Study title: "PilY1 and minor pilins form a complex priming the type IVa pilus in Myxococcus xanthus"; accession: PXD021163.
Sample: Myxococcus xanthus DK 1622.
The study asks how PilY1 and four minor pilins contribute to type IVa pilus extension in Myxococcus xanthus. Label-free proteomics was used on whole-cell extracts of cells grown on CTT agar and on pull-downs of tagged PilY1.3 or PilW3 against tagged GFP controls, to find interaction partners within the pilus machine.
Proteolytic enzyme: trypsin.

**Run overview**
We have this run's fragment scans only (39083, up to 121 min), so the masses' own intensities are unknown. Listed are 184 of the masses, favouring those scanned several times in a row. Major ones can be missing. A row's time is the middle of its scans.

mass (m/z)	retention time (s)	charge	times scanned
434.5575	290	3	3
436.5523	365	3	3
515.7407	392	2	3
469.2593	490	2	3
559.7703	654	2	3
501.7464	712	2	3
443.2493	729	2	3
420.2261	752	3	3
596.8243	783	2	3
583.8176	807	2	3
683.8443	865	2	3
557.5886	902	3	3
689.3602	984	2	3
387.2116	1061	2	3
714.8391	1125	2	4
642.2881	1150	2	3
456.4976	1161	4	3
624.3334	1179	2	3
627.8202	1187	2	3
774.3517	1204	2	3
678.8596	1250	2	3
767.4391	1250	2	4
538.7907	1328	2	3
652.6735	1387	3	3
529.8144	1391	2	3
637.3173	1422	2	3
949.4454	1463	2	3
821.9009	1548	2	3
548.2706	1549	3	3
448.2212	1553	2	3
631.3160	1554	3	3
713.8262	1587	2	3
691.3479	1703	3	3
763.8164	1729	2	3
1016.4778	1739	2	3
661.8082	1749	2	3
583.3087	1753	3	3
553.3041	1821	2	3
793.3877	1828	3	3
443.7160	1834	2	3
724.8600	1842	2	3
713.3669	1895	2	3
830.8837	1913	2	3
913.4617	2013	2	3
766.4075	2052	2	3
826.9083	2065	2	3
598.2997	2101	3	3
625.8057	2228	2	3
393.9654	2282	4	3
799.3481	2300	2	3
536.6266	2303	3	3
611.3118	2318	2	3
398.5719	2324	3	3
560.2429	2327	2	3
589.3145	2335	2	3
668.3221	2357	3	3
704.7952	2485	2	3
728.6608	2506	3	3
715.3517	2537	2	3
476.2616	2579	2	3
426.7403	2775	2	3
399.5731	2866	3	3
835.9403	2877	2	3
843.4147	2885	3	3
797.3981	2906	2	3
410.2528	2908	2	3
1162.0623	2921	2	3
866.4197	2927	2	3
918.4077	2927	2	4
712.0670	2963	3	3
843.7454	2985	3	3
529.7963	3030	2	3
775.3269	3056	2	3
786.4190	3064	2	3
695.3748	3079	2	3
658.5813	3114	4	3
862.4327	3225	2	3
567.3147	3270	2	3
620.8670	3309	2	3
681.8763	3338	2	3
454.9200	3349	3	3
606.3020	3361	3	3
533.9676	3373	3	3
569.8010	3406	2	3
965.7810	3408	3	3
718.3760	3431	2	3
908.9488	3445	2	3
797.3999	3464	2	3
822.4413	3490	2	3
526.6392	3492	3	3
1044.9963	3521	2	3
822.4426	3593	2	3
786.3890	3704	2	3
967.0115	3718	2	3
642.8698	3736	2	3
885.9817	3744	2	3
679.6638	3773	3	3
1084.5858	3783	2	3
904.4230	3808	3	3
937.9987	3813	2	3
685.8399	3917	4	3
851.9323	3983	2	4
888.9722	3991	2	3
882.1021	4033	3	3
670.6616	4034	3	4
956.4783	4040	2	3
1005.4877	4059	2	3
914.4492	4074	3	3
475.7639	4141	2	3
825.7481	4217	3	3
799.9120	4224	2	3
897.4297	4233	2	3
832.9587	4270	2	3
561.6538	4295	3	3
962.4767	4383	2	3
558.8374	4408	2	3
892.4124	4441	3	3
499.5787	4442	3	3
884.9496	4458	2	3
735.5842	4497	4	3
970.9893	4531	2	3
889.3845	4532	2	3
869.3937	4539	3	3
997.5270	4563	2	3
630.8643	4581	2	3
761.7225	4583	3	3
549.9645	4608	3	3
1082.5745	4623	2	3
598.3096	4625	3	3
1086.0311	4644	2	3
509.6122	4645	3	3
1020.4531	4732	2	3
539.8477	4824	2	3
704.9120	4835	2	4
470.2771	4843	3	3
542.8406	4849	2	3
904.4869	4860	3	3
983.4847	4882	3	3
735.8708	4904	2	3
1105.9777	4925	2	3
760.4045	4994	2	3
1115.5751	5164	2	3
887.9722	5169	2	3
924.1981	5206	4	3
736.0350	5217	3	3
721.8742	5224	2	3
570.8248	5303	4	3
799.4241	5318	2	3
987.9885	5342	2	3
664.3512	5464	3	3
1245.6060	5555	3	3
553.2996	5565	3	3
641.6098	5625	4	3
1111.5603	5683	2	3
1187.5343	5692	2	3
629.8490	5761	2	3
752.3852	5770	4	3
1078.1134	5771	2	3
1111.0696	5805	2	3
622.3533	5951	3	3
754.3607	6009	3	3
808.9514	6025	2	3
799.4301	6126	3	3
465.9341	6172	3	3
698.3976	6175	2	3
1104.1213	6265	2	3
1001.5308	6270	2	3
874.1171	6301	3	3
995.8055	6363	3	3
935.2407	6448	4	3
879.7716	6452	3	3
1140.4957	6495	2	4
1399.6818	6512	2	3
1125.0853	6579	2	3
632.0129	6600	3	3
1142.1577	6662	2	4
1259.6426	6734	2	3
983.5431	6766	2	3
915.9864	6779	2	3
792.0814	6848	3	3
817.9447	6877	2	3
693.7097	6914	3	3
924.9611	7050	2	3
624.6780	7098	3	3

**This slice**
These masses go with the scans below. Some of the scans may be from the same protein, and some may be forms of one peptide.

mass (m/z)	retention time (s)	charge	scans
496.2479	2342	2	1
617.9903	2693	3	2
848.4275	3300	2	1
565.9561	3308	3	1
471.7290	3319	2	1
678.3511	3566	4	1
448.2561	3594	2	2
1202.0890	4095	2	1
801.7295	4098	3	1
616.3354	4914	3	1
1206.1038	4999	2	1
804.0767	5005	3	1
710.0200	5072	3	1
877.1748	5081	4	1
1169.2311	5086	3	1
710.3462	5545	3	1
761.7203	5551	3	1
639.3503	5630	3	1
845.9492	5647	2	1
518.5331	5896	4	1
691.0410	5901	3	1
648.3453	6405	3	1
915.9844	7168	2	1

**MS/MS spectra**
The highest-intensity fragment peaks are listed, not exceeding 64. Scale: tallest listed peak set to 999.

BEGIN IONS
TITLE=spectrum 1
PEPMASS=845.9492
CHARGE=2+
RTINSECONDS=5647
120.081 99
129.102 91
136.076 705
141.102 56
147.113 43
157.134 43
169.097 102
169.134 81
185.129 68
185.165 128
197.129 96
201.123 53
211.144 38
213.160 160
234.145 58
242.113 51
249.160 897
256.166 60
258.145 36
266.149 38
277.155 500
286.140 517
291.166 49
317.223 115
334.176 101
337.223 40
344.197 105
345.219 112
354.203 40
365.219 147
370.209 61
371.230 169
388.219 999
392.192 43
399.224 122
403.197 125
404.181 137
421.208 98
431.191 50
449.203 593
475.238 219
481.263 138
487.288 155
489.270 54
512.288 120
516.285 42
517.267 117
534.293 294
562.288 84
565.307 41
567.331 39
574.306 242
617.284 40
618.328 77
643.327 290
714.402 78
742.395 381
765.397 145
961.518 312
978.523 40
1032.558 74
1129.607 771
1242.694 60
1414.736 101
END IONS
What each peak is: 147.113 -> y1 +K, 234.145 -> y2 +S, 291.166 -> y3 +G, 388.219 -> y4 +P, 487.288 -> y5 +V, 618.328 -> y6 +M, 765.397 -> y7 +F, 961.518 -> y9 +PV, 481.263 -> y9^2+, 1032.558 -> y10 +A, 1129.607 -> y11 +P, 565.307 -> y11^2+, 1242.694 -> y12 +L, 1414.736 -> y14 +GD, 277.155 -> b2 +YL, 334.176 -> b3 +G, 449.203 -> b4 +D, 562.288 -> b5 +L, 129.102 -> y1-H2O, 370.209 -> y4-H2O, 431.191 -> b4-H2O, 249.160 -> a2, 421.208 -> a4, 534.293 -> a5, 141.102 -> int(PA-CO), 169.097 -> int(PA), 169.134 -> int(PV-CO), 197.129 -> int(PV), 211.144 -> int(LP), 242.113 -> int(PGS), 266.149 -> int(PAP), 286.140 -> int(LGD), 344.197 -> int(PVF), 365.219 -> int(PAPV), 399.224 -> int(LGDL), 475.238 -> int(PVFM), 512.288 -> int(PAPVF), 574.306 -> int(PVFMV), 643.327 -> int(PAPVFM), 120.081 -> imm(F), 136.076 -> imm(Y)
Suggested sequence: YLGDLPAPVFMVPGSK [0.99]
Source protein: Group II decarboxylase family protein (MXAN_5012, Q1D2F6)

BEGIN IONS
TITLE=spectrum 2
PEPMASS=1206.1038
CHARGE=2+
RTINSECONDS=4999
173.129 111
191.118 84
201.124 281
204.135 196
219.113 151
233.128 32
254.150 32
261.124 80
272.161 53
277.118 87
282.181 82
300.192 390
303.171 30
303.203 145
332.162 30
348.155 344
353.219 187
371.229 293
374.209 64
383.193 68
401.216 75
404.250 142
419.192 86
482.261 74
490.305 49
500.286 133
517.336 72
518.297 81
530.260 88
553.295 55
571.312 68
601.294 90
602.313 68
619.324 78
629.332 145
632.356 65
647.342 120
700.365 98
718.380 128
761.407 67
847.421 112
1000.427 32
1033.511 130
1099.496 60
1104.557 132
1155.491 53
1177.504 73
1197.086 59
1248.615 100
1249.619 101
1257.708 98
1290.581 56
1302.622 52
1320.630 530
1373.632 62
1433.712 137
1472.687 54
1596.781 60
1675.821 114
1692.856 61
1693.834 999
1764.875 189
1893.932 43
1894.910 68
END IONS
What each peak is: 204.135 -> y2 +GK, 303.203 -> y3 +V, 404.250 -> y4 +T, 517.336 -> y5 +L, 632.356 -> y6 +D, 761.407 -> y7 +E, 1033.511 -> y10 +GSQ, 1104.557 -> y11 +A, 1320.630 -> y13 +N(deam)T, 1433.712 -> y14 +I, 1596.781 -> y15 +Y, 1693.834 -> y16 +P, 847.421 -> y16^2+, 1764.875 -> y17 +A, 1893.932 -> y18 +E, 201.124 -> b2 +SL, 300.192 -> b3 +V, 371.229 -> b4 +A, 518.297 -> b5 +F, 647.342 -> b6 +E, 718.380 -> b7 +A, 1302.622 -> y13-H2O, 1675.821 -> y16-H2O, 282.181 -> b3-H2O, 353.219 -> b4-H2O, 500.286 -> b5-H2O, 629.332 -> b6-H2O, 700.365 -> b7-H2O, 173.129 -> a2, 490.305 -> a5, 1197.086 -> prec-H2O^2+, 191.118 -> int(AF-CO), 219.113 -> int(AF), 233.128 -> int(PY-CO), 261.124 -> int(PY), 277.118 -> int(FE), 332.162 -> int(APY), 348.155 -> int(AFE), 374.209 -> int(PYI), 419.192 -> int(AFEA)
Suggested sequence: SLVAFEAPYIN(deam)TAGSQEDLTVGK [0.98]
Source protein: Group II decarboxylase family protein (MXAN_5012, Q1D2F6)

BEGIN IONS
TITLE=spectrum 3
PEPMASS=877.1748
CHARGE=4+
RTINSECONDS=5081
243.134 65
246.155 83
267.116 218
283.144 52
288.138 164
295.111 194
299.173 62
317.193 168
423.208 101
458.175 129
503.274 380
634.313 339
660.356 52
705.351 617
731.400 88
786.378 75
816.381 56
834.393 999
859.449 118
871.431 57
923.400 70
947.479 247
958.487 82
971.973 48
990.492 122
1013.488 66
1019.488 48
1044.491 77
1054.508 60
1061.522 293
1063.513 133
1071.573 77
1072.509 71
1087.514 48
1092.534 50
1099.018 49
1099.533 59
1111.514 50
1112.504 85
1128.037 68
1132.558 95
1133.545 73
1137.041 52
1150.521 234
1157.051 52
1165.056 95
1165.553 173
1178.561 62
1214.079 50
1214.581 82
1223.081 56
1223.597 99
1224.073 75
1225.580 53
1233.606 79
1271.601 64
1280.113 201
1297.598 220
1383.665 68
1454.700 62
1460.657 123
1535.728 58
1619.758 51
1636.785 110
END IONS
What each peak is: 246.155 -> y2 +AR, 317.193 -> y3 +A, 503.274 -> y4 +W, 634.313 -> y5 +M, 705.351 -> y6 +A, 834.393 -> y7 +E, 947.479 -> y8 +I, 1061.522 -> y9 +N, 1132.558 -> y10 +A, 1233.606 -> y11 +T, 1535.728 -> y15, 1636.785 -> y16 +T, 1092.534 -> y30^3+, 288.138 -> b3 +MVG, 923.400 -> b8, 1619.758 -> b14, 1137.041 -> b21^2+, 1223.081 -> b23^2+ +TA, 1280.113 -> b24^2+ +N, 1087.514 -> b30^3+, 816.381 -> y7-H2O, 1044.491 -> y9-NH3, 1128.037 -> b21-H2O^2+, 1178.561 -> b22-H2O^2+, 1214.079 -> b23-H2O^2+, 1214.581 -> b23-NH3^2+, 1271.601 -> b24-NH3^2+, 243.134 -> int(IE), 299.173 -> int(ANI)
Suggested sequence: MVGYTQQN(deam)GIRPWSHLTSGGTTANIEAMWAAR [0.40]
Source protein: Group II decarboxylase family protein (MXAN_5012, Q1D2F6), if the peptide is right

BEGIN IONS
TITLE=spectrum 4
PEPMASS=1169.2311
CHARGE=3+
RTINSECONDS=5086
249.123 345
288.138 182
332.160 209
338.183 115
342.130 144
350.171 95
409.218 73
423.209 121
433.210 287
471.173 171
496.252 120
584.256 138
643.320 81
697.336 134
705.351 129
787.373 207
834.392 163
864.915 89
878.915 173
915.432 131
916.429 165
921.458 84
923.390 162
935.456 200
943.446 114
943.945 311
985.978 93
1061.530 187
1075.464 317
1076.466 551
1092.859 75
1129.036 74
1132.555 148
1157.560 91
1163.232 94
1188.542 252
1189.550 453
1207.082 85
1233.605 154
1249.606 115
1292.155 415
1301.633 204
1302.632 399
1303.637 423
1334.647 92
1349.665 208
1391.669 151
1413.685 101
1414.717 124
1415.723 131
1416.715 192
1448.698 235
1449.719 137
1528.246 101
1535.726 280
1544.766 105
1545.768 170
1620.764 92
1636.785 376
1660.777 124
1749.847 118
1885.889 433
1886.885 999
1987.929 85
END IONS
What each peak is: 705.351 -> y6, 834.392 -> y7 +E, 1061.530 -> y9 +NI, 1132.555 -> y10 +A, 1233.605 -> y11 +T, 1334.647 -> y12 +T, 1391.669 -> y13 +G, 1448.698 -> y14 +G, 1535.726 -> y15 +S, 1636.785 -> y16 +T, 1749.847 -> y17 +L, 1886.885 -> y18 +H, 943.945 -> y18^2+, 1129.036 -> y21^2+ +PWS, 1207.082 -> y22^2+ +R, 1292.155 -> y24^2+ +GI, 1349.665 -> y25^2+ +N(deam), 1413.685 -> y26^2+ +Q, 1528.246 -> y28^2+ +TQ, 288.138 -> b3 +MVG, 923.390 -> b8, 1249.606 -> b11 +GIR, 878.915 -> b15^2+, 935.456 -> b16^2+ +L, 985.978 -> b17^2+ +T, 1076.466 -> b10-NH3, 1163.232 -> prec-H2O^3+, 338.183 -> int(SHL)
Suggested sequence: MVGYTQQN(deam)GIRPWSHLTSGGTTANIEAMWAAR [0.99]
Source protein: Group II decarboxylase family protein (MXAN_5012, Q1D2F6)

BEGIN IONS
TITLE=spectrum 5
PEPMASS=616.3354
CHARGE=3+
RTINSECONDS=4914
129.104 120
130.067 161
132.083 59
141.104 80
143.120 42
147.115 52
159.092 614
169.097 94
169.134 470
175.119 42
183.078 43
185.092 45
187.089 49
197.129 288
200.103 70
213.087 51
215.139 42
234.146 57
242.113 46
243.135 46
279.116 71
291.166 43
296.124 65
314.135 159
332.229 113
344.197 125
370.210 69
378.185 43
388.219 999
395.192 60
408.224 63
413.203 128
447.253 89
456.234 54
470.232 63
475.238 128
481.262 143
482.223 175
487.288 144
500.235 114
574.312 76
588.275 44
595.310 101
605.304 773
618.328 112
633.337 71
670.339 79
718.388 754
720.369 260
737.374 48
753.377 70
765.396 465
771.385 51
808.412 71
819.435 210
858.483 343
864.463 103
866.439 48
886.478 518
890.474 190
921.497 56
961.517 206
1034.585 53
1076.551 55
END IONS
Compared with scan 1, this peptide measures about 156.10 Da heavier. Shared peaks include scan 1's y2, y3, y4, y5, y6, y7, y9 and y9^2+. Shifted by that mass: that scan's b4 to 605.304 (b5 here), b5 to 718.388 (b6 here).
What each peak is: 147.115 -> y1 +K, 234.146 -> y2 +S, 291.166 -> y3 +G, 388.219 -> y4 +P, 487.288 -> y5 +V, 618.328 -> y6 +M, 765.396 -> y7 +F, 864.463 -> y8 +V, 961.517 -> y9 +P, 481.262 -> y9^2+, 605.304 -> b5, 718.388 -> b6 +L, 408.224 -> b7^2+ +P, 886.478 -> b8 +A, 370.210 -> y4-H2O, 588.275 -> b5-NH3, 858.483 -> a8, 169.097 -> int(PA), 169.134 -> int(PV-CO), 197.129 -> int(PV), 242.113 -> int(PGS), 279.116 -> int(FM), 344.197 -> int(PVF), 378.185 -> int(VFM), 475.238 -> int(PVFM)
Suggested sequence: RYLGDLPAPVFMVPGSK [0.99]
Source protein: Group II decarboxylase family protein (MXAN_5012, Q1D2F6)

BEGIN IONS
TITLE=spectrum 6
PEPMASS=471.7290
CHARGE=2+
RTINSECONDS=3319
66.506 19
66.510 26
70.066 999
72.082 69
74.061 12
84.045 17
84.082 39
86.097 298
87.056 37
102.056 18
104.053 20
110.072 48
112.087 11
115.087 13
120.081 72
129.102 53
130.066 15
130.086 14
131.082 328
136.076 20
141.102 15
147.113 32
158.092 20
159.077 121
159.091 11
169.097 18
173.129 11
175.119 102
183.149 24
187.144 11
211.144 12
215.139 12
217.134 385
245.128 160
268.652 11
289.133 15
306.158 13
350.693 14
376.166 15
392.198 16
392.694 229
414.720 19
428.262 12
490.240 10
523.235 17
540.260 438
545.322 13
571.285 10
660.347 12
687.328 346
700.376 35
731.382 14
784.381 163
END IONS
What each peak is: 175.119 -> y1 +R, 306.158 -> y2 +M, 540.260 -> y4 +FS, 687.328 -> y5 +F, 784.381 -> y6 +P, 392.694 -> y6^2+, 159.077 -> b2 +SA, 158.092 -> y1-NH3, 289.133 -> y2-NH3, 376.166 -> y3-NH3, 523.235 -> y4-NH3, 131.082 -> a2, 141.102 -> int(AP-CO), 169.097 -> int(AP), 217.134 -> int(PF-CO), 245.128 -> int(PF), 392.198 -> int(PFF), 70.066 -> imm(P), 104.053 -> imm(M), 112.087 -> imm(R-NH3), 120.081 -> imm(F)
Suggested sequence: SAPFFSMR [0.99]
Source protein: Group II decarboxylase family protein (MXAN_5012, Q1D2F6)

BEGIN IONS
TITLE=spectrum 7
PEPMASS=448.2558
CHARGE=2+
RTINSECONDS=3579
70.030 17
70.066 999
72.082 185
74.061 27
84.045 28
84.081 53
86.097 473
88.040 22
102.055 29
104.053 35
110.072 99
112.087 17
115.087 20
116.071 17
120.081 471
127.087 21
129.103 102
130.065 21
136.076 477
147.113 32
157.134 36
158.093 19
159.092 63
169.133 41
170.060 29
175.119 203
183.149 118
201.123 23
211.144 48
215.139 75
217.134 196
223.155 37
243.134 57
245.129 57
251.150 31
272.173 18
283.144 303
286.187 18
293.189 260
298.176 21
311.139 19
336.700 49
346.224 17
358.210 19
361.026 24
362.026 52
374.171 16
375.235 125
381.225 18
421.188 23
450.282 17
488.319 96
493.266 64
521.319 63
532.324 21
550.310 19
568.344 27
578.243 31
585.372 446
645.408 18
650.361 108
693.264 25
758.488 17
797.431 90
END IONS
What each peak is: 175.119 -> y1 +R, 375.235 -> y3 +SL, 488.319 -> y4 +L, 585.372 -> y5 +P, 293.189 -> y5^2+, 311.139 -> b2 +FY, 158.093 -> y1-NH3, 358.210 -> y3-NH3, 568.344 -> y5-NH3, 283.144 -> a2, 183.149 -> int(PL-CO), 201.123 -> int(LS), 211.144 -> int(PL), 298.176 -> int(PLS), 70.066 -> imm(P), 86.097 -> imm(L/I), 112.087 -> imm(R-NH3), 120.081 -> imm(F), 136.076 -> imm(Y)
Suggested sequence: FYPLSLR [0.98]
Source protein: Group II decarboxylase family protein (MXAN_5012, Q1D2F6)

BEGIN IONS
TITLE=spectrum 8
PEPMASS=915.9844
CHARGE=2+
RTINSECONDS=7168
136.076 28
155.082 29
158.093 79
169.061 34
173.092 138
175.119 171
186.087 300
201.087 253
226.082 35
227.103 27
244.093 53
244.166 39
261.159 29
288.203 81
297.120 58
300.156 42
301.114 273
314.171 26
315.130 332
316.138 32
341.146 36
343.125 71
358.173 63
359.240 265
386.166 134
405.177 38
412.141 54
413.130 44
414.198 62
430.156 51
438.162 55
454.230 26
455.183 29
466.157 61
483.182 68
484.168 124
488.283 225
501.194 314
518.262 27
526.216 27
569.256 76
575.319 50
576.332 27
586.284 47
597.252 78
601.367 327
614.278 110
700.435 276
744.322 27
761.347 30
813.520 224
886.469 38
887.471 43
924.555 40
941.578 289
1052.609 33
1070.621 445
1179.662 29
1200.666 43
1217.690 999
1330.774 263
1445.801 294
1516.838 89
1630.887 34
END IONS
What each peak is: 175.119 -> y1 +R, 288.203 -> y2 +L, 359.240 -> y3 +A, 488.283 -> y4 +E, 601.367 -> y5 +L, 700.435 -> y6 +V, 813.520 -> y7 +L, 941.578 -> y8 +Q, 1070.621 -> y9 +E, 1217.690 -> y10 +F, 1330.774 -> y11 +I, 1445.801 -> y12 +D, 1516.838 -> y13 +A, 1630.887 -> y14 +N, 201.087 -> b2 +AE, 315.130 -> b3 +N, 386.166 -> b4 +A, 501.194 -> b5 +D, 614.278 -> b6 +I, 761.347 -> b7 +F, 158.093 -> y1-NH3, 924.555 -> y8-NH3, 1052.609 -> y9-H2O, 1200.666 -> y10-NH3, 297.120 -> b3-H2O, 483.182 -> b5-H2O, 484.168 -> b5-NH3, 597.252 -> b6-NH3, 744.322 -> b7-NH3, 173.092 -> a2, 358.173 -> a4, 586.284 -> a6, 186.087 -> int(NA), 226.082 -> int(EN-H2O), 244.093 -> int(EN), 261.159 -> int(IF), 300.156 -> int(ADI), 301.114 -> int(NAD), 314.171 -> int(LEA), 405.177 -> int(FEQ), 414.198 -> int(NADI), 430.156 -> int(ENAD), 518.262 -> int(IFEQ)
Suggested sequence: AENADIFEQLVLEALR [0.99]
Source protein: Group II decarboxylase family protein (MXAN_5012, Q1D2F6)

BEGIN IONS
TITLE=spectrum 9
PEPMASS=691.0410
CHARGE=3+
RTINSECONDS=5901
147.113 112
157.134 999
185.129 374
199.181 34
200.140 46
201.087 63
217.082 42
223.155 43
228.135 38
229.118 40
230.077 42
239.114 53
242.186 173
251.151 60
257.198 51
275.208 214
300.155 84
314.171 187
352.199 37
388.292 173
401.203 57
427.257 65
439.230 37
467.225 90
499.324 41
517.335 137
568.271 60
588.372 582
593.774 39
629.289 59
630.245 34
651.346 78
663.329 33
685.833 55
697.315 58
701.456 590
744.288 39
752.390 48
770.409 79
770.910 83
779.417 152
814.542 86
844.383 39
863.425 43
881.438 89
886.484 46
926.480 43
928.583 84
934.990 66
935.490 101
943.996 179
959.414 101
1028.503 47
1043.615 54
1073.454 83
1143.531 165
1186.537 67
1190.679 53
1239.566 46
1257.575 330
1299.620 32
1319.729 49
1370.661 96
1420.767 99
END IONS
What each peak is: 147.113 -> y1 +K, 275.208 -> y2 +K, 388.292 -> y3 +L, 517.335 -> y4 +E, 588.372 -> y5 +A, 701.456 -> y6 +L, 814.542 -> y7 +L, 928.583 -> y8 +N, 1043.615 -> y9 +D, 1190.679 -> y10 +F, 1319.729 -> y11 +E, 1420.767 -> y12 +T, 779.417 -> y13^2+ +H, 886.484 -> y15^2+ +TL, 943.996 -> y16^2+ +D, 185.129 -> b2 +AL, 300.155 -> b3 +D, 401.203 -> b4 +T, 651.346 -> b6 +LH, 752.390 -> b7 +T, 881.438 -> b8 +E, 1028.503 -> b9 +F, 1143.531 -> b10 +D, 1257.575 -> b11 +N, 629.289 -> b11^2+, 1370.661 -> b12 +L, 685.833 -> b12^2+, 257.198 -> y2-H2O, 499.324 -> y4-H2O, 770.409 -> y13-H2O^2+, 770.910 -> y13-NH3^2+, 934.990 -> y16-H2O^2+, 935.490 -> y16-NH3^2+, 863.425 -> b8-H2O, 1239.566 -> b11-H2O, 157.134 -> a2, 200.140 -> int(NL-CO), 201.087 -> int(AE), 217.082 -> int(DT), 223.155 -> int(LH-CO), 228.135 -> int(NL), 229.118 -> int(LD), 230.077 -> int(DN), 239.114 -> int(HT), 242.186 -> int(LK), 251.151 -> int(LH), 314.171 -> int(LAE), 352.199 -> int(TLH), 427.257 -> int(LLAE), 467.225 -> int(DTLH)
Suggested sequence: ALDTLHTEFDNLLAELKK [0.99]
Source protein: Group II decarboxylase family protein (MXAN_5012, Q1D2F6)

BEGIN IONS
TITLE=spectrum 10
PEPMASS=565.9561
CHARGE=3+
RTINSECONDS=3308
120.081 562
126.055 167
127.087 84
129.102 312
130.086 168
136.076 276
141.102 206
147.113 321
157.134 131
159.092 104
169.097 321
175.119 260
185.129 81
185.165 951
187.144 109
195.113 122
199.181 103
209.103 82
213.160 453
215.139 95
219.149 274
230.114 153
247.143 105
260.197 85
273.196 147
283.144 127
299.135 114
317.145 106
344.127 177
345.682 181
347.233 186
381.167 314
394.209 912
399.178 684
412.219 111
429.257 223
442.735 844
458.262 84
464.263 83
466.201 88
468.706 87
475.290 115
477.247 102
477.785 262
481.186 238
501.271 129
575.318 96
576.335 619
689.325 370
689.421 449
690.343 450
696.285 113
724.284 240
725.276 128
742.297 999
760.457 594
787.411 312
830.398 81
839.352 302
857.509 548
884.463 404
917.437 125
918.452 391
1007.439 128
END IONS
What each peak is: 147.113 -> y1 +K, 260.197 -> y2 +I, 347.233 -> y3 +S, 475.290 -> y4 +Q, 576.335 -> y5 +T, 689.421 -> y6 +I, 760.457 -> y7 +A, 857.509 -> y8 +P, 429.257 -> y8^2+, 477.785 -> y9^2+ +P, 399.178 -> b3 +NFH, 742.297 -> b6 +PMD, 839.352 -> b7 +P, 468.706 -> b8^2+ +P, 1007.439 -> b9 +A, 129.102 -> y1-H2O, 130.086 -> y1-NH3, 458.262 -> y4-NH3, 381.167 -> b3-H2O, 724.284 -> b6-H2O, 725.276 -> b6-NH3, 141.102 -> int(PA-CO), 157.134 -> int(AI-CO), 169.097 -> int(PA), 185.129 -> int(AI), 187.144 -> int(IT-CO), 195.113 -> int(PP), 215.139 -> int(IT), 230.114 -> int(TQ), 299.135 -> int(TQS-H2O), 317.145 -> int(TQS), 344.127 -> int(PMD), 481.186 -> int(HPMD), 120.081 -> imm(F)
Suggested sequence: NFHPMDPPAITQSIK [0.99]
Source protein: Group II decarboxylase family protein (MXAN_5012, Q1D2F6)

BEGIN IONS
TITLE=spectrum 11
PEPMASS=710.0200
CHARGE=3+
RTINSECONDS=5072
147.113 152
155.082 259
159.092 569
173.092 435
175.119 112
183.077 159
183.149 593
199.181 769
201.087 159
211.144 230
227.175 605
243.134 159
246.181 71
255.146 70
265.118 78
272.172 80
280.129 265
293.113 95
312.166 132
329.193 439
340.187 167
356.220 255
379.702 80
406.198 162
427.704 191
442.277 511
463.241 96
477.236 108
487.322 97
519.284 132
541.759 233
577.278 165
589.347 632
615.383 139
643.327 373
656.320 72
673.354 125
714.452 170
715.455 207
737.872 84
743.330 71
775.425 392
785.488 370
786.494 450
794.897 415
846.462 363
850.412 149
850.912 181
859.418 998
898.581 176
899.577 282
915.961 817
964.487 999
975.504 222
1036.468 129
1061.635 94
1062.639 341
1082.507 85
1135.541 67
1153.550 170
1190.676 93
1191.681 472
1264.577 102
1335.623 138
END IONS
What each peak is: 175.119 -> y1 +R, 272.172 -> y2 +P, 329.193 -> y3 +G, 442.277 -> y4 +L, 589.347 -> y5 +F, 775.425 -> y6 +W, 846.462 -> y7 +A, 975.504 -> y8 +E, 673.354 -> y11^2+ +RDV, 737.872 -> y12^2+ +E, 794.897 -> y13^2+ +N, 859.418 -> y14^2+ +E, 915.961 -> y15^2+ +L, 964.487 -> y16^2+ +P, 643.327 -> y16^3+, 201.087 -> b2 +EA, 1153.550 -> b10, 577.278 -> b10^2+, 255.146 -> y2-NH3, 312.166 -> y3-NH3, 379.702 -> y6-NH3^2+, 850.412 -> y14-H2O^2+, 850.912 -> y14-NH3^2+, 183.077 -> b2-H2O, 280.129 -> b3-H2O, 1036.468 -> b9-H2O, 1135.541 -> b10-H2O, 1264.577 -> b11-H2O, 1335.623 -> b12-H2O, 173.092 -> a2, 155.082 -> int(GP), 183.149 -> int(PL-CO), 211.144 -> int(PL), 243.134 -> int(LE), 340.187 -> int(PLE), 159.092 -> imm(W)
Suggested sequence: EAPLENERDVEAWFLGPR [0.99]
Source protein: Group II decarboxylase family protein (MXAN_5012, Q1D2F6)
Apparently also in the isolation window: ILEYLAVQQLVK (2+, m/z 708.93): 147.113 -> y1, 227.175 -> b2, 246.181 -> y2, 356.220 -> b3, 487.322 -> y4, 519.284 -> b4, 615.383 -> y5, 714.452 -> y6, 785.488 -> y7, 1061.635 -> y9, 1190.676 -> y10

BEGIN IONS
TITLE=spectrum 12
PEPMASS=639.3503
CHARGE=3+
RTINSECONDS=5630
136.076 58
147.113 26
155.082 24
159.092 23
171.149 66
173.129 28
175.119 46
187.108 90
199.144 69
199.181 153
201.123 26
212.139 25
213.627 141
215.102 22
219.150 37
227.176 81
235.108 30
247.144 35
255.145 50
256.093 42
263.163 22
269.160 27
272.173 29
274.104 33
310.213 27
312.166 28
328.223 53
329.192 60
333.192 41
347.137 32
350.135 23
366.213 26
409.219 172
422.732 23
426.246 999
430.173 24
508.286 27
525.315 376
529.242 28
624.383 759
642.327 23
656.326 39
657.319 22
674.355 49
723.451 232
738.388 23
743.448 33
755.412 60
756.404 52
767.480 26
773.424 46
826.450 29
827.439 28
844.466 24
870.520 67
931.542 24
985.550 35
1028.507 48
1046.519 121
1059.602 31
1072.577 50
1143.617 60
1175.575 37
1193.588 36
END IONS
What each peak is: 175.119 -> y1 +R, 272.173 -> y2 +P, 329.192 -> y3 +G, 426.246 -> y4 +P, 213.627 -> y4^2+, 525.315 -> y5 +V, 263.163 -> y5^2+, 624.383 -> y6 +V, 723.451 -> y7 +V, 870.520 -> y8 +F, 985.550 -> y9 +D, 1072.577 -> y10 +S, 1143.617 -> y11 +A, 227.176 -> b2 +LL, 328.223 -> b3 +T, 674.355 -> b6 +MNT, 773.424 -> b7 +V, 844.466 -> b8 +A, 1046.519 -> b10 +SD, 1193.588 -> b11 +F, 255.145 -> y2-NH3, 312.166 -> y3-NH3, 409.219 -> y4-NH3, 508.286 -> y5-NH3, 310.213 -> b3-H2O, 755.412 -> b7-H2O, 756.404 -> b7-NH3, 826.450 -> b8-H2O, 827.439 -> b8-NH3, 1028.507 -> b10-H2O, 1175.575 -> b11-H2O, 199.181 -> a2, 155.082 -> int(PG), 171.149 -> int(VV-CO), 173.129 -> int(TV-CO), 199.144 -> int(VV), 201.123 -> int(TV), 219.150 -> int(FV-CO), 247.144 -> int(FV), 256.093 -> int(ASD-H2O), 274.104 -> int(ASD), 347.137 -> int(TMN), 350.135 -> int(SDF)
Suggested sequence: LLTMNTVASDFVVVPGPR [0.99]
Source protein: Group II decarboxylase family protein (MXAN_5012, Q1D2F6)

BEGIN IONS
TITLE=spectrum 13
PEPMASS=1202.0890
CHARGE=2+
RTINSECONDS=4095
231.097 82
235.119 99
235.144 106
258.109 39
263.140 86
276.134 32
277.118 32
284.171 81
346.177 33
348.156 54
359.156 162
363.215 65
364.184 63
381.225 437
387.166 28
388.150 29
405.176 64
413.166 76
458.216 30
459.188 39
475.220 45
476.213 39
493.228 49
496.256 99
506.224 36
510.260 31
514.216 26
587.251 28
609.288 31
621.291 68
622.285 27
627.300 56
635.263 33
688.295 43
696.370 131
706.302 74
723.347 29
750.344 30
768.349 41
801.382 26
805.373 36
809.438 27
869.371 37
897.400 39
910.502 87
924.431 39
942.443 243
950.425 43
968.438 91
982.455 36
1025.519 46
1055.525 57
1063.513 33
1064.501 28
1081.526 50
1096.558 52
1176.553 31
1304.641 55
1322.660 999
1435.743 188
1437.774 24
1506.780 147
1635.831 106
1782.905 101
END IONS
What each peak is: 284.171 -> y2 +HK, 381.225 -> y3 +P, 496.256 -> y4 +D, 696.370 -> y6 +TV, 809.438 -> y7 +I, 910.502 -> y8 +T, 1025.519 -> y9 +D, 1096.558 -> y10 +A, 1322.660 -> y12 +PE, 1435.743 -> y13 +L, 1506.780 -> y14 +A, 1635.831 -> y15 +E, 1782.905 -> y16 +F, 263.140 -> b2 +YV, 364.184 -> b3 +T, 493.228 -> b4 +E, 621.291 -> b5 +Q, 768.349 -> b6 +F, 897.400 -> b7 +E, 968.438 -> b8 +A, 1081.526 -> b9 +L, 363.215 -> y3-H2O, 1304.641 -> y12-H2O, 346.177 -> b3-H2O, 475.220 -> b4-H2O, 750.344 -> b6-H2O, 950.425 -> b8-H2O, 1063.513 -> b9-H2O, 1064.501 -> b9-NH3, 235.144 -> a2, 231.097 -> int(TE), 235.119 -> int(PH), 258.109 -> int(EQ), 276.134 -> int(QF), 277.118 -> int(FE), 348.156 -> int(FEA), 359.156 -> int(TEQ), 387.166 -> int(EQF-H2O), 405.176 -> int(EQF), 413.166 -> int(PEAD), 476.213 -> int(QFEA), 506.224 -> int(TEQF), 514.216 -> int(PEADT), 627.300 -> int(PEADTI)
Suggested sequence: YVTEQFEALPEADTITVDPHK [0.99]
Source protein: Group II decarboxylase family protein (MXAN_5012, Q1D2F6)

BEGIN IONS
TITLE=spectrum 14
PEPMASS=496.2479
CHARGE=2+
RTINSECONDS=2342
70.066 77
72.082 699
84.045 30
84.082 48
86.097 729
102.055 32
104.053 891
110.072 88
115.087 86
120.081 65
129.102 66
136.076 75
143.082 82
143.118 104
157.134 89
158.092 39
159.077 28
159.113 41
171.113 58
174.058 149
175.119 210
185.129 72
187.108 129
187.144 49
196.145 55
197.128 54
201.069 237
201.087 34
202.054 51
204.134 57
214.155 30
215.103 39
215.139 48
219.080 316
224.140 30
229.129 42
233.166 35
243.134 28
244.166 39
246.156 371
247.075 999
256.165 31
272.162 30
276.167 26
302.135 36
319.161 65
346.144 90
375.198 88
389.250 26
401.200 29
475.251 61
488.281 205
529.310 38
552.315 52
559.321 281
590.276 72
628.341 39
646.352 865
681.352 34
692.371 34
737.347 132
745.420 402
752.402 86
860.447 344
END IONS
What each peak is: 175.119 -> y1 +R, 246.156 -> y2 +A, 375.198 -> y3 +E, 488.281 -> y4 +L, 559.321 -> y5 +A, 646.352 -> y6 +S, 745.420 -> y7 +V, 860.447 -> y8 +D, 247.075 -> b2 +MD, 346.144 -> b3 +V, 158.092 -> y1-NH3, 229.129 -> y2-NH3, 628.341 -> y6-H2O, 219.080 -> a2, 157.134 -> int(AL-CO), 159.077 -> int(SA), 159.113 -> int(VS-CO), 185.129 -> int(AL), 187.108 -> int(VS), 201.087 -> int(EA), 215.103 -> int(DV), 215.139 -> int(LE-CO), 243.134 -> int(LE), 272.162 -> int(SAL), 302.135 -> int(DVS), 401.200 -> int(SALE), 72.082 -> imm(V), 84.045 -> imm(E-H2O), 86.097 -> imm(L/I), 102.055 -> imm(E), 104.053 -> imm(M)
Suggested sequence: MDVSALEAR [0.99]
Source protein: Group II decarboxylase family protein (MXAN_5012, Q1D2F6)

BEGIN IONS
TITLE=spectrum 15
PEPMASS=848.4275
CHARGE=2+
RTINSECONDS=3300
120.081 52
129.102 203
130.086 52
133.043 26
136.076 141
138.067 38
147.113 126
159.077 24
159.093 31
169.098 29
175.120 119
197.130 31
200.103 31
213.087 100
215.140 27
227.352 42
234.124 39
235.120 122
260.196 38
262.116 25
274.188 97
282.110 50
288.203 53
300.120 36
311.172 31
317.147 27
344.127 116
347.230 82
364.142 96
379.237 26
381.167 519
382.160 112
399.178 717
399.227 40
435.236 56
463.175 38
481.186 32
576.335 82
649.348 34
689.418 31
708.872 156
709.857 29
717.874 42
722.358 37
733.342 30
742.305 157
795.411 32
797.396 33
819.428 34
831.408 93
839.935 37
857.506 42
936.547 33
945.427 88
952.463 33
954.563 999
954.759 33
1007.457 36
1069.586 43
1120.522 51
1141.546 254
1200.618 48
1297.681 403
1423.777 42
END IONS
The same neutral mass as scan 10, in a different charge state and at about the same time. The peaks in common include that scan's b3, b6, y1, y2, y3, y5, y6 and y8.
What each peak is: 147.113 -> y1 +K, 260.196 -> y2 +I, 347.230 -> y3 +S, 576.335 -> y5 +TQ, 689.418 -> y6 +I, 857.506 -> y8 +PA, 954.563 -> y9 +P, 1069.586 -> y10 +D, 1200.618 -> y11 +M, 1297.681 -> y12 +P, 649.348 -> y12^2+, 717.874 -> y13^2+ +H, 262.116 -> b2 +NF, 399.178 -> b3 +H, 742.305 -> b6 +PMD, 1120.522 -> b10, 129.102 -> y1-H2O, 130.086 -> y1-NH3, 936.547 -> y9-H2O, 708.872 -> y13-H2O^2+, 381.167 -> b3-H2O, 234.124 -> a2, 169.098 -> int(PA), 197.130 -> int(IT-H2O), 213.087 -> int(DP), 215.140 -> int(IT), 235.120 -> int(HP), 317.147 -> int(TQS), 344.127 -> int(PMD), 379.237 -> int(PPAI), 481.186 -> int(HPMD), 120.081 -> imm(F)
Suggested sequence: NFHPMDPPAITQSIK [0.99]
Source protein: Group II decarboxylase family protein (MXAN_5012, Q1D2F6)

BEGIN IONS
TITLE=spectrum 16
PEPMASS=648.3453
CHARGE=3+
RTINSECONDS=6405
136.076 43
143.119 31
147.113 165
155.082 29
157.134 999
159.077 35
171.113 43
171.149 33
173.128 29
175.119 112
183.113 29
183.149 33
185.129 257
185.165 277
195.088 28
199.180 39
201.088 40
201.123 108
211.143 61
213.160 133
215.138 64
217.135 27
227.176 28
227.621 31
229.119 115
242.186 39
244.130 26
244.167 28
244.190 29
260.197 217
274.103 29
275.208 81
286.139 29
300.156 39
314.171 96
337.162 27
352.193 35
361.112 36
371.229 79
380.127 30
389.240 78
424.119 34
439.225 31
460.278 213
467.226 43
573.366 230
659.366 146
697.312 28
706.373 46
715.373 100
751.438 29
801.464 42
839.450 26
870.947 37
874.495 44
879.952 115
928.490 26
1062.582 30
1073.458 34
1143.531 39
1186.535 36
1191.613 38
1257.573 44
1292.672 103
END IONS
Against scan 9, this peptide measures about 128.09 Da lighter. Recurring here: that scan's b2, b3, b10, b11 and y1. Shifted by that mass: scan 9's y3 to 260.197 (y2 here), y4 to 389.240 (y3 here), y5 to 460.278 (y4 here), y6 to 573.366 (y5 here), y10 to 1062.582 (y9 here).
What each peak is: 147.113 -> y1 +K, 260.197 -> y2 +L, 389.240 -> y3 +E, 460.278 -> y4 +A, 573.366 -> y5 +L, 1062.582 -> y9, 1191.613 -> y10 +E, 1292.672 -> y11 +T, 715.373 -> y12^2+ +H, 879.952 -> y15^2+ +DTL, 185.129 -> b2 +AL, 300.156 -> b3 +D, 1143.531 -> b10, 1257.573 -> b11 +N, 242.186 -> y2-H2O, 371.229 -> y3-H2O, 706.373 -> y12-H2O^2+, 870.947 -> y15-H2O^2+, 157.134 -> a2, 199.180 -> int(LL-CO), 201.088 -> int(AE), 201.123 -> int(LD-CO), 215.138 -> int(TL), 227.176 -> int(LL), 229.119 -> int(LD), 314.171 -> int(LAE), 467.226 -> int(DTLH)
Suggested sequence: ALDTLHTEFDNLLAELK [0.99]
Source protein: Group II decarboxylase family protein (MXAN_5012, Q1D2F6)

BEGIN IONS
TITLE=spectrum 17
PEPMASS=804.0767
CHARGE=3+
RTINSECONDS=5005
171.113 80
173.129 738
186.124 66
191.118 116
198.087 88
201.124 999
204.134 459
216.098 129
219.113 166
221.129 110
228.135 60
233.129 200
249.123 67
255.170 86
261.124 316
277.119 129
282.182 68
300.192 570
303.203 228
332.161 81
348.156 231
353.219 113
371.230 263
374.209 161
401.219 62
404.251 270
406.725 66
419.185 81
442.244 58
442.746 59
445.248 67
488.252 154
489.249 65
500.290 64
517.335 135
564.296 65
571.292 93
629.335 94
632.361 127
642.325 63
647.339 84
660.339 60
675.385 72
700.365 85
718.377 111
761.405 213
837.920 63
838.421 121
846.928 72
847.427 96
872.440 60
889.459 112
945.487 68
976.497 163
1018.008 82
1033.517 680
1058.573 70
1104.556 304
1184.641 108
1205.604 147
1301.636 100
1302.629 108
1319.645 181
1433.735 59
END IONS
Against scan 2, the neutral mass is about 0.98 Da lighter. Shared peaks include scan 2's y2, y3, y4, y5, y6, y7, y10 and y11. Moved by the same mass, divided by the ion's charge: scan 2's y13 to 1319.645, y16^2+ to 846.928.
What each peak is: 204.134 -> y2 +GK, 303.203 -> y3 +V, 404.251 -> y4 +T, 517.335 -> y5 +L, 632.361 -> y6 +D, 761.405 -> y7 +E, 889.459 -> y8 +Q, 976.497 -> y9 +S, 1033.517 -> y10 +G, 1104.556 -> y11 +A, 1319.645 -> y13 +NT, 846.928 -> y16^2+ +PYI, 201.124 -> b2 +SL, 300.192 -> b3 +V, 371.230 -> b4 +A, 647.339 -> b6 +FE, 718.377 -> b7 +A, 186.124 -> y2-H2O, 872.440 -> y8-NH3, 1301.636 -> y13-H2O, 1302.629 -> y13-NH3, 837.920 -> y16-H2O^2+, 838.421 -> y16-NH3^2+, 282.182 -> b3-H2O, 353.219 -> b4-H2O, 500.290 -> b5-H2O, 629.335 -> b6-H2O, 700.365 -> b7-H2O, 173.129 -> a2, 1205.604 -> prec^2+, 171.113 -> int(VA), 191.118 -> int(AF-CO), 198.087 -> int(NT-H2O), 216.098 -> int(NT), 219.113 -> int(AF), 228.135 -> int(IN), 233.129 -> int(PY-CO), 249.123 -> int(FE-CO), 261.124 -> int(PY), 277.119 -> int(FE), 332.161 -> int(APY), 348.156 -> int(AFE), 374.209 -> int(PYI), 445.248 -> int(APYI), 488.252 -> int(PYIN), 660.339 -> int(PYINTA), 847.427 -> y16^2+ 13C
Suggested sequence: SLVAFEAPYINTAGSQEDLTVGK [0.99]
Source protein: Group II decarboxylase family protein (MXAN_5012, Q1D2F6)

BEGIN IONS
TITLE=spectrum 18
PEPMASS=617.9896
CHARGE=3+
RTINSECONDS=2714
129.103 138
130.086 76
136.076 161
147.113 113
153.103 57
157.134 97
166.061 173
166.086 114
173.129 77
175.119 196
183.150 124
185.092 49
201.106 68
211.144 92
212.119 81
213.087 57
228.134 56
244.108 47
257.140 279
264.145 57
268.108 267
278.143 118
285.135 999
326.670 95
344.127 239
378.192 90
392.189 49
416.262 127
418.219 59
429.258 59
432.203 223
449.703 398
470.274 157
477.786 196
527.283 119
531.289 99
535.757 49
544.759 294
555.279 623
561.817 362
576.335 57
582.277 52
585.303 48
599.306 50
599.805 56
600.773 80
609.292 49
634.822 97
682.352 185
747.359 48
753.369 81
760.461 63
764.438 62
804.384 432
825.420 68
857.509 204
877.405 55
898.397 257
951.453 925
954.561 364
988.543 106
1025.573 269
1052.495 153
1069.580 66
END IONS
Against scan 10, this peptide measures about 156.10 Da heavier. The peaks in common include scan 10's y1, y5, y7, y8, y8^2+ and y9^2+. Moved by the same mass: scan 10's b3 to 555.279 (b4 here), b6 to 898.397 (b7 here).
What each peak is: 147.113 -> y1 +K, 576.335 -> y5, 760.461 -> y7 +AI, 857.509 -> y8 +P, 429.258 -> y8^2+, 954.561 -> y9 +P, 477.786 -> y9^2+, 1069.580 -> y10 +D, 418.219 -> b3 +RNF, 555.279 -> b4 +H, 278.143 -> b4^2+, 326.670 -> b5^2+ +P, 392.189 -> b6^2+ +M, 898.397 -> b7 +D, 449.703 -> b7^2+, 582.277 -> b10^2+ +PPA, 753.369 -> b13^2+ +ITQ, 129.103 -> y1-H2O, 130.086 -> y1-NH3, 527.283 -> a4, 344.127 -> int(PMD)
Suggested sequence: RNFHPMDPPAITQSIK [0.99]
Source protein: Group II decarboxylase family protein (MXAN_5012, Q1D2F6)
Apparently also in the isolation window: FHFGTDDLAGR (2+, m/z 618.29): 175.119 -> y1, 285.135 -> b2, 416.262 -> y4, 432.203 -> b3, 531.289 -> y5, 747.359 -> y7, 804.384 -> y8, 951.453 -> y9

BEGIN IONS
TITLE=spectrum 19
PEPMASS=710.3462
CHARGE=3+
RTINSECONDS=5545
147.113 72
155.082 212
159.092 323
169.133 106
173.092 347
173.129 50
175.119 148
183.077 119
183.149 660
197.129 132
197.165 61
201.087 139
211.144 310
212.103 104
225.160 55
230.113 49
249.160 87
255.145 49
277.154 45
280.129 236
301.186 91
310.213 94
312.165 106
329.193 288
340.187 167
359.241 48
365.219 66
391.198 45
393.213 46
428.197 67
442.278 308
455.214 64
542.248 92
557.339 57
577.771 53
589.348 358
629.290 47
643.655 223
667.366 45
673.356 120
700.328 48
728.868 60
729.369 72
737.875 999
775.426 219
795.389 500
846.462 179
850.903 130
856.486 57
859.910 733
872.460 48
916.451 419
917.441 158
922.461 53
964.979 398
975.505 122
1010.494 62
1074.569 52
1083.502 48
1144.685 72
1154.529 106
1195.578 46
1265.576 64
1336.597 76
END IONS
Relative to scan 11, this peptide measures about 0.98 Da heavier. Shared peaks include scan 11's y3, y4, y5, y6, y7, y8, y11^2+ and y12^2+. Moved by the same mass, divided by the ion's charge: that scan's b10 to 1154.529, b10^2+ to 577.771, y13^2+ to 795.389, y14^2+ to 859.910, y15^2+ to 916.451.
What each peak is: 175.119 -> y1 +R, 329.193 -> y3 +GP, 442.278 -> y4 +L, 589.348 -> y5 +F, 775.426 -> y6 +W, 846.462 -> y7 +A, 975.505 -> y8 +E, 1074.569 -> y9 +V, 673.356 -> y11^2+ +RD, 737.875 -> y12^2+ +E, 795.389 -> y13^2+ +N(deam), 859.910 -> y14^2+ +E, 916.451 -> y15^2+ +L, 964.979 -> y16^2+ +P, 643.655 -> y16^3+, 201.087 -> b2 +EA, 1154.529 -> b10, 577.771 -> b10^2+, 255.145 -> y2-NH3, 312.165 -> y3-NH3, 728.868 -> y12-H2O^2+, 729.369 -> y12-NH3^2+, 850.903 -> y14-H2O^2+, 183.077 -> b2-H2O, 280.129 -> b3-H2O, 393.213 -> b4-H2O, 1265.576 -> b11-H2O, 1336.597 -> b12-H2O, 173.092 -> a2, 155.082 -> int(GP), 183.149 -> int(PL-CO), 211.144 -> int(PL), 340.187 -> int(PLE), 455.214 -> int(PLEN(deam)), 159.092 -> imm(W)
Suggested sequence: EAPLEN(deam)ERDVEAWFLGPR [0.99]
Source protein: Group II decarboxylase family protein (MXAN_5012, Q1D2F6)

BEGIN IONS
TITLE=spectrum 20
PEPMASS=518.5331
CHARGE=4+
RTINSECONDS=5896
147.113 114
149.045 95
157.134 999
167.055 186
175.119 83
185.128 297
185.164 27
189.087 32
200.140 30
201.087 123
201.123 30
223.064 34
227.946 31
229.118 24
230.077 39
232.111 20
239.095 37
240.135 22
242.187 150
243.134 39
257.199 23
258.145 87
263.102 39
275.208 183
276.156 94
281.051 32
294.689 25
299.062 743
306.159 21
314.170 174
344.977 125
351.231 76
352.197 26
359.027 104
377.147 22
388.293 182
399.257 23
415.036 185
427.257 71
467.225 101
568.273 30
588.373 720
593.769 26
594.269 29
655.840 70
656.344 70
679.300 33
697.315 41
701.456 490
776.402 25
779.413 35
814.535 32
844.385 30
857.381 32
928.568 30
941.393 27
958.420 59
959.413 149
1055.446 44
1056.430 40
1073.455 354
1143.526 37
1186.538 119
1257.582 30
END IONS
The same neutral mass as scan 9, in a different charge state and at about the same time. Shared peaks include scan 9's y1, y2, y3, y5, y6, y7, y8 and y13^2+.
What each peak is: 147.113 -> y1 +K, 275.208 -> y2 +K, 388.293 -> y3 +L, 588.373 -> y5 +AE, 294.689 -> y5^2+, 701.456 -> y6 +L, 351.231 -> y6^2+, 814.535 -> y7 +L, 928.568 -> y8 +N, 779.413 -> y13^2+, 185.128 -> b2 +AL, 1143.526 -> b10, 1257.582 -> b11 +N, 257.199 -> y2-H2O, 399.257 -> y7-NH3^2+, 157.134 -> a2, 201.087 -> int(AE), 201.123 -> int(LD-CO), 229.118 -> int(LD), 230.077 -> int(DN), 242.187 -> int(LK), 243.134 -> int(EL), 263.102 -> int(FD), 314.170 -> int(LAE), 352.197 -> int(TLH), 377.147 -> int(FDN), 427.257 -> int(LLAE), 467.225 -> int(DTLH)
Suggested sequence: ALDTLHTEFDNLLAELKK [0.99]
Source protein: Group II decarboxylase family protein (MXAN_5012, Q1D2F6)

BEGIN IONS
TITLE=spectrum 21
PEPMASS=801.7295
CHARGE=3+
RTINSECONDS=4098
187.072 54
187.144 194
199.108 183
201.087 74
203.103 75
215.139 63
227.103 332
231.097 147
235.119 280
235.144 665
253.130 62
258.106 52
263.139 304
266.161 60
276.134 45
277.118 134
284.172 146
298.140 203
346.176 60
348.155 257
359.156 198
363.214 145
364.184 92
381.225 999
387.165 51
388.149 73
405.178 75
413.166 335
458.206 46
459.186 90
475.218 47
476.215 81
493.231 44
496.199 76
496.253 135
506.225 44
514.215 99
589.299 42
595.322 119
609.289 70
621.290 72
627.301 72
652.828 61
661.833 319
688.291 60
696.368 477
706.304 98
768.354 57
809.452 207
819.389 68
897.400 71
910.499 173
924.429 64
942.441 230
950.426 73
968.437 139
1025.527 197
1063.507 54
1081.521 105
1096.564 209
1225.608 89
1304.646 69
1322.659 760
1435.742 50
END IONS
Same neutral mass as scan 13, in a different charge state and at about the same time. The peaks in common include scan 13's y4, y6, y7, y8, y9, y10, y12 and y13.
What each peak is: 284.172 -> y2 +HK, 381.225 -> y3 +P, 496.253 -> y4 +D, 595.322 -> y5 +V, 696.368 -> y6 +T, 809.452 -> y7 +I, 910.499 -> y8 +T, 1025.527 -> y9 +D, 1096.564 -> y10 +A, 1225.608 -> y11 +E, 1322.659 -> y12 +P, 661.833 -> y12^2+, 1435.742 -> y13 +L, 263.139 -> b2 +YV, 364.184 -> b3 +T, 493.231 -> b4 +E, 621.290 -> b5 +Q, 768.354 -> b6 +F, 897.400 -> b7 +E, 968.437 -> b8 +A, 1081.521 -> b9 +L, 266.161 -> y2-H2O, 363.214 -> y3-H2O, 1304.646 -> y12-H2O, 652.828 -> y12-H2O^2+, 346.176 -> b3-H2O, 475.218 -> b4-H2O, 950.426 -> b8-H2O, 1063.507 -> b9-H2O, 235.144 -> a2, 187.072 -> int(AD), 187.144 -> int(TI-CO), 199.108 -> int(PE-CO), 201.087 -> int(EA), 203.103 -> int(TE-CO), 215.139 -> int(TI), 227.103 -> int(PE), 231.097 -> int(TE), 235.119 -> int(PH), 258.106 -> int(EQ), 276.134 -> int(QF), 277.118 -> int(FE), 298.140 -> int(PEA), 348.155 -> int(FEA), 359.156 -> int(TEQ), 387.165 -> int(EQF-H2O), 405.178 -> int(EQF), 413.166 -> int(PEAD), 476.215 -> int(QFEA), 506.225 -> int(TEQF), 514.215 -> int(PEADT), 627.301 -> int(PEADTI)
Suggested sequence: YVTEQFEALPEADTITVDPHK [0.99]
Source protein: Group II decarboxylase family protein (MXAN_5012, Q1D2F6)

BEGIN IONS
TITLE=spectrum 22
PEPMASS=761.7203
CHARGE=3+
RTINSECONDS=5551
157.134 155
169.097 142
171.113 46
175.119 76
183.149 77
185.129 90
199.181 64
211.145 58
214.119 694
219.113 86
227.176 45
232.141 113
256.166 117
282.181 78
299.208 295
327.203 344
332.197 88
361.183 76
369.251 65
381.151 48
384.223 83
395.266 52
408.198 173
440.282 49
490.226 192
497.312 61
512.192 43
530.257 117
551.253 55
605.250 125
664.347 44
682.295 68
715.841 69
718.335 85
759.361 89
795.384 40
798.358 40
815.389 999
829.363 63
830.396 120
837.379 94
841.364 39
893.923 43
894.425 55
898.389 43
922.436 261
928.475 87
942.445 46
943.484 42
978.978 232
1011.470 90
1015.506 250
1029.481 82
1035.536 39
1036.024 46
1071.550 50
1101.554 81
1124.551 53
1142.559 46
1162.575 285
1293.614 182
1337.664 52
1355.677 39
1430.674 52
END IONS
What each peak is: 175.119 -> y1 +R, 232.141 -> y2 +G, 361.183 -> y3 +E, 490.226 -> y4 +E, 605.250 -> y5 +D, 718.335 -> y6 +L, 815.389 -> y7 +P, 408.198 -> y7^2+, 928.475 -> y8 +I, 1015.506 -> y9 +S, 1162.575 -> y10 +F, 1293.614 -> y11 +M, 1430.674 -> y12 +H, 715.841 -> y12^2+, 837.379 -> y15^2+ +GAD, 893.923 -> y16^2+ +I, 922.436 -> y17^2+ +G, 978.978 -> y18^2+ +L, 214.119 -> b3 +AAA, 327.203 -> b4 +I, 440.282 -> b5 +L, 497.312 -> b6 +G, 1355.677 -> b14, 798.358 -> y7-NH3, 1337.664 -> b14-H2O, 299.208 -> a4, 157.134 -> int(AI-CO), 171.113 -> int(LG), 183.149 -> int(IP-CO), 185.129 -> int(AI), 199.181 -> int(IL-CO), 211.145 -> int(IP), 227.176 -> int(IL), 256.166 -> int(AAI), 369.251 -> int(AAIL), 381.151 -> int(GADH), 894.425 -> y16^2+ 13C
Suggested sequence: AAAILGIGADHMFSIPLDEEGR [0.99]
Source protein: Group II decarboxylase family protein (MXAN_5012, Q1D2F6)

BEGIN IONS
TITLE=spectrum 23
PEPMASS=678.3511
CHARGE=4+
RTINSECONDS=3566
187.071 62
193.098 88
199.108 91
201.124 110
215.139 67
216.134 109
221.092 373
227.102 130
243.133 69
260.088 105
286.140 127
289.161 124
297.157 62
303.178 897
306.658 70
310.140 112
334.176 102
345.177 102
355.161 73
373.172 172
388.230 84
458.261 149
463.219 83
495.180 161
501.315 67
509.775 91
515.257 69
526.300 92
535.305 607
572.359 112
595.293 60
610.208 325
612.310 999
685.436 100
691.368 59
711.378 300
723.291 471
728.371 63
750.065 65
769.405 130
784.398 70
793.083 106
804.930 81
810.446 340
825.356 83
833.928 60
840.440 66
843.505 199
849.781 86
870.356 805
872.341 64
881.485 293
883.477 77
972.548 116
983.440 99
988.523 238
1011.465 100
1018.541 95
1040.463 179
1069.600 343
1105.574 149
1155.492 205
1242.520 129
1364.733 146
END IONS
What each peak is: 303.178 -> y2 +QR, 515.257 -> y4 +PD, 612.310 -> y5 +P, 306.658 -> y5^2+, 711.378 -> y6 +V, 810.446 -> y7 +V, 881.485 -> y8 +A, 1018.541 -> y9 +H, 509.775 -> y9^2+, 1105.574 -> y10 +S, 691.368 -> y12^2+ +YL, 769.405 -> y14^2+ +GV, 804.930 -> y15^2+ +A, 840.440 -> y16^2+ +A, 988.523 -> y20^2+, 750.065 -> y23^3+ +GSK, 793.083 -> y24^3+ +E, 849.781 -> y26^3+ +GI, 221.092 -> b2 +YG, 334.176 -> b3 +I, 463.219 -> b4 +E, 193.098 -> a2, 187.071 -> int(EG), 215.139 -> int(IE-CO), 216.134 -> int(SK), 243.133 -> int(IE), 297.157 -> int(PGAA), 310.140 -> int(PPD)
Suggested sequence: YGIEGSKPGAAAAGVYLSHAVVPPDQR [0.90]
Source protein: Group II decarboxylase family protein (MXAN_5012, Q1D2F6)
Apparently also in the isolation window: LSDGLFLDC(cam)C(cam)R (2+, m/z 678.31): 201.124 -> b2, 373.172 -> b4, 495.180 -> y3, 610.208 -> y4, 723.291 -> y5, 870.356 -> y6, 983.440 -> y7, 1040.463 -> y8, 1155.492 -> y9, 1242.520 -> y10

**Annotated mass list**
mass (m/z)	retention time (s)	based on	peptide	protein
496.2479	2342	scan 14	MDVSALEAR	Group II decarboxylase family protein (Q1D2F6)
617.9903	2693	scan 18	RNFHPMDPPAITQSIK	Group II decarboxylase family protein (Q1D2F6)
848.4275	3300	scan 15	NFHPMDPPAITQSIK	Group II decarboxylase family protein (Q1D2F6)
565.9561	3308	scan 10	NFHPMDPPAITQSIK	Group II decarboxylase family protein (Q1D2F6)
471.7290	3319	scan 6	SAPFFSMR	Group II decarboxylase family protein (Q1D2F6)
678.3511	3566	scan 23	YGIEGSKPGAAAAGVYLSHAVVPPDQR	Group II decarboxylase family protein (Q1D2F6)
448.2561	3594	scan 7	FYPLSLR	Group II decarboxylase family protein (Q1D2F6)
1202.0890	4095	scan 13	YVTEQFEALPEADTITVDPHK	Group II decarboxylase family protein (Q1D2F6)
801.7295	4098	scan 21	YVTEQFEALPEADTITVDPHK	Group II decarboxylase family protein (Q1D2F6)
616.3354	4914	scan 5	RYLGDLPAPVFMVPGSK	Group II decarboxylase family protein (Q1D2F6)
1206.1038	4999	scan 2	SLVAFEAPYIN(deam)TAGSQEDLTVGK	Group II decarboxylase family protein (Q1D2F6)
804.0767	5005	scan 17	SLVAFEAPYINTAGSQEDLTVGK	Group II decarboxylase family protein (Q1D2F6)
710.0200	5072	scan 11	EAPLENERDVEAWFLGPR	Group II decarboxylase family protein (Q1D2F6)
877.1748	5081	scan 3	MVGYTQQN(deam)GIRPWSHLTSGGTTANIEAMWAAR (only a guess)	Group II decarboxylase family protein (Q1D2F6), if the peptide is right
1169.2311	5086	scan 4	MVGYTQQN(deam)GIRPWSHLTSGGTTANIEAMWAAR	Group II decarboxylase family protein (Q1D2F6)
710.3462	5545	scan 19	EAPLEN(deam)ERDVEAWFLGPR	Group II decarboxylase family protein (Q1D2F6)
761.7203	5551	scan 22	AAAILGIGADHMFSIPLDEEGR	Group II decarboxylase family protein (Q1D2F6)
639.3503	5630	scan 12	LLTMNTVASDFVVVPGPR	Group II decarboxylase family protein (Q1D2F6)
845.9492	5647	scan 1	YLGDLPAPVFMVPGSK	Group II decarboxylase family protein (Q1D2F6)
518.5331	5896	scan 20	ALDTLHTEFDNLLAELKK	Group II decarboxylase family protein (Q1D2F6)
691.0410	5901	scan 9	ALDTLHTEFDNLLAELKK	Group II decarboxylase family protein (Q1D2F6)
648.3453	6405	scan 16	ALDTLHTEFDNLLAELK	Group II decarboxylase family protein (Q1D2F6)
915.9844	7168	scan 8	AENADIFEQLVLEALR	Group II decarboxylase family protein (Q1D2F6)

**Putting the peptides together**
- Scans 1, 2, 4, 5, 6, 7, 8, 9, 10, 11, 12, 13, 14, 15, 16, 17, 18, 19, 20, 21, 22 and 23: 17 peptides of Group II decarboxylase family protein (MXAN_5012, Q1D2F6). These scans cover residues 10-43, 50-65, 73-98, 148-179, 183-189, 270-286, 293-323, 409-429, 449-498 and 518-535 of its 722 residues. Scan 3 may belong here too.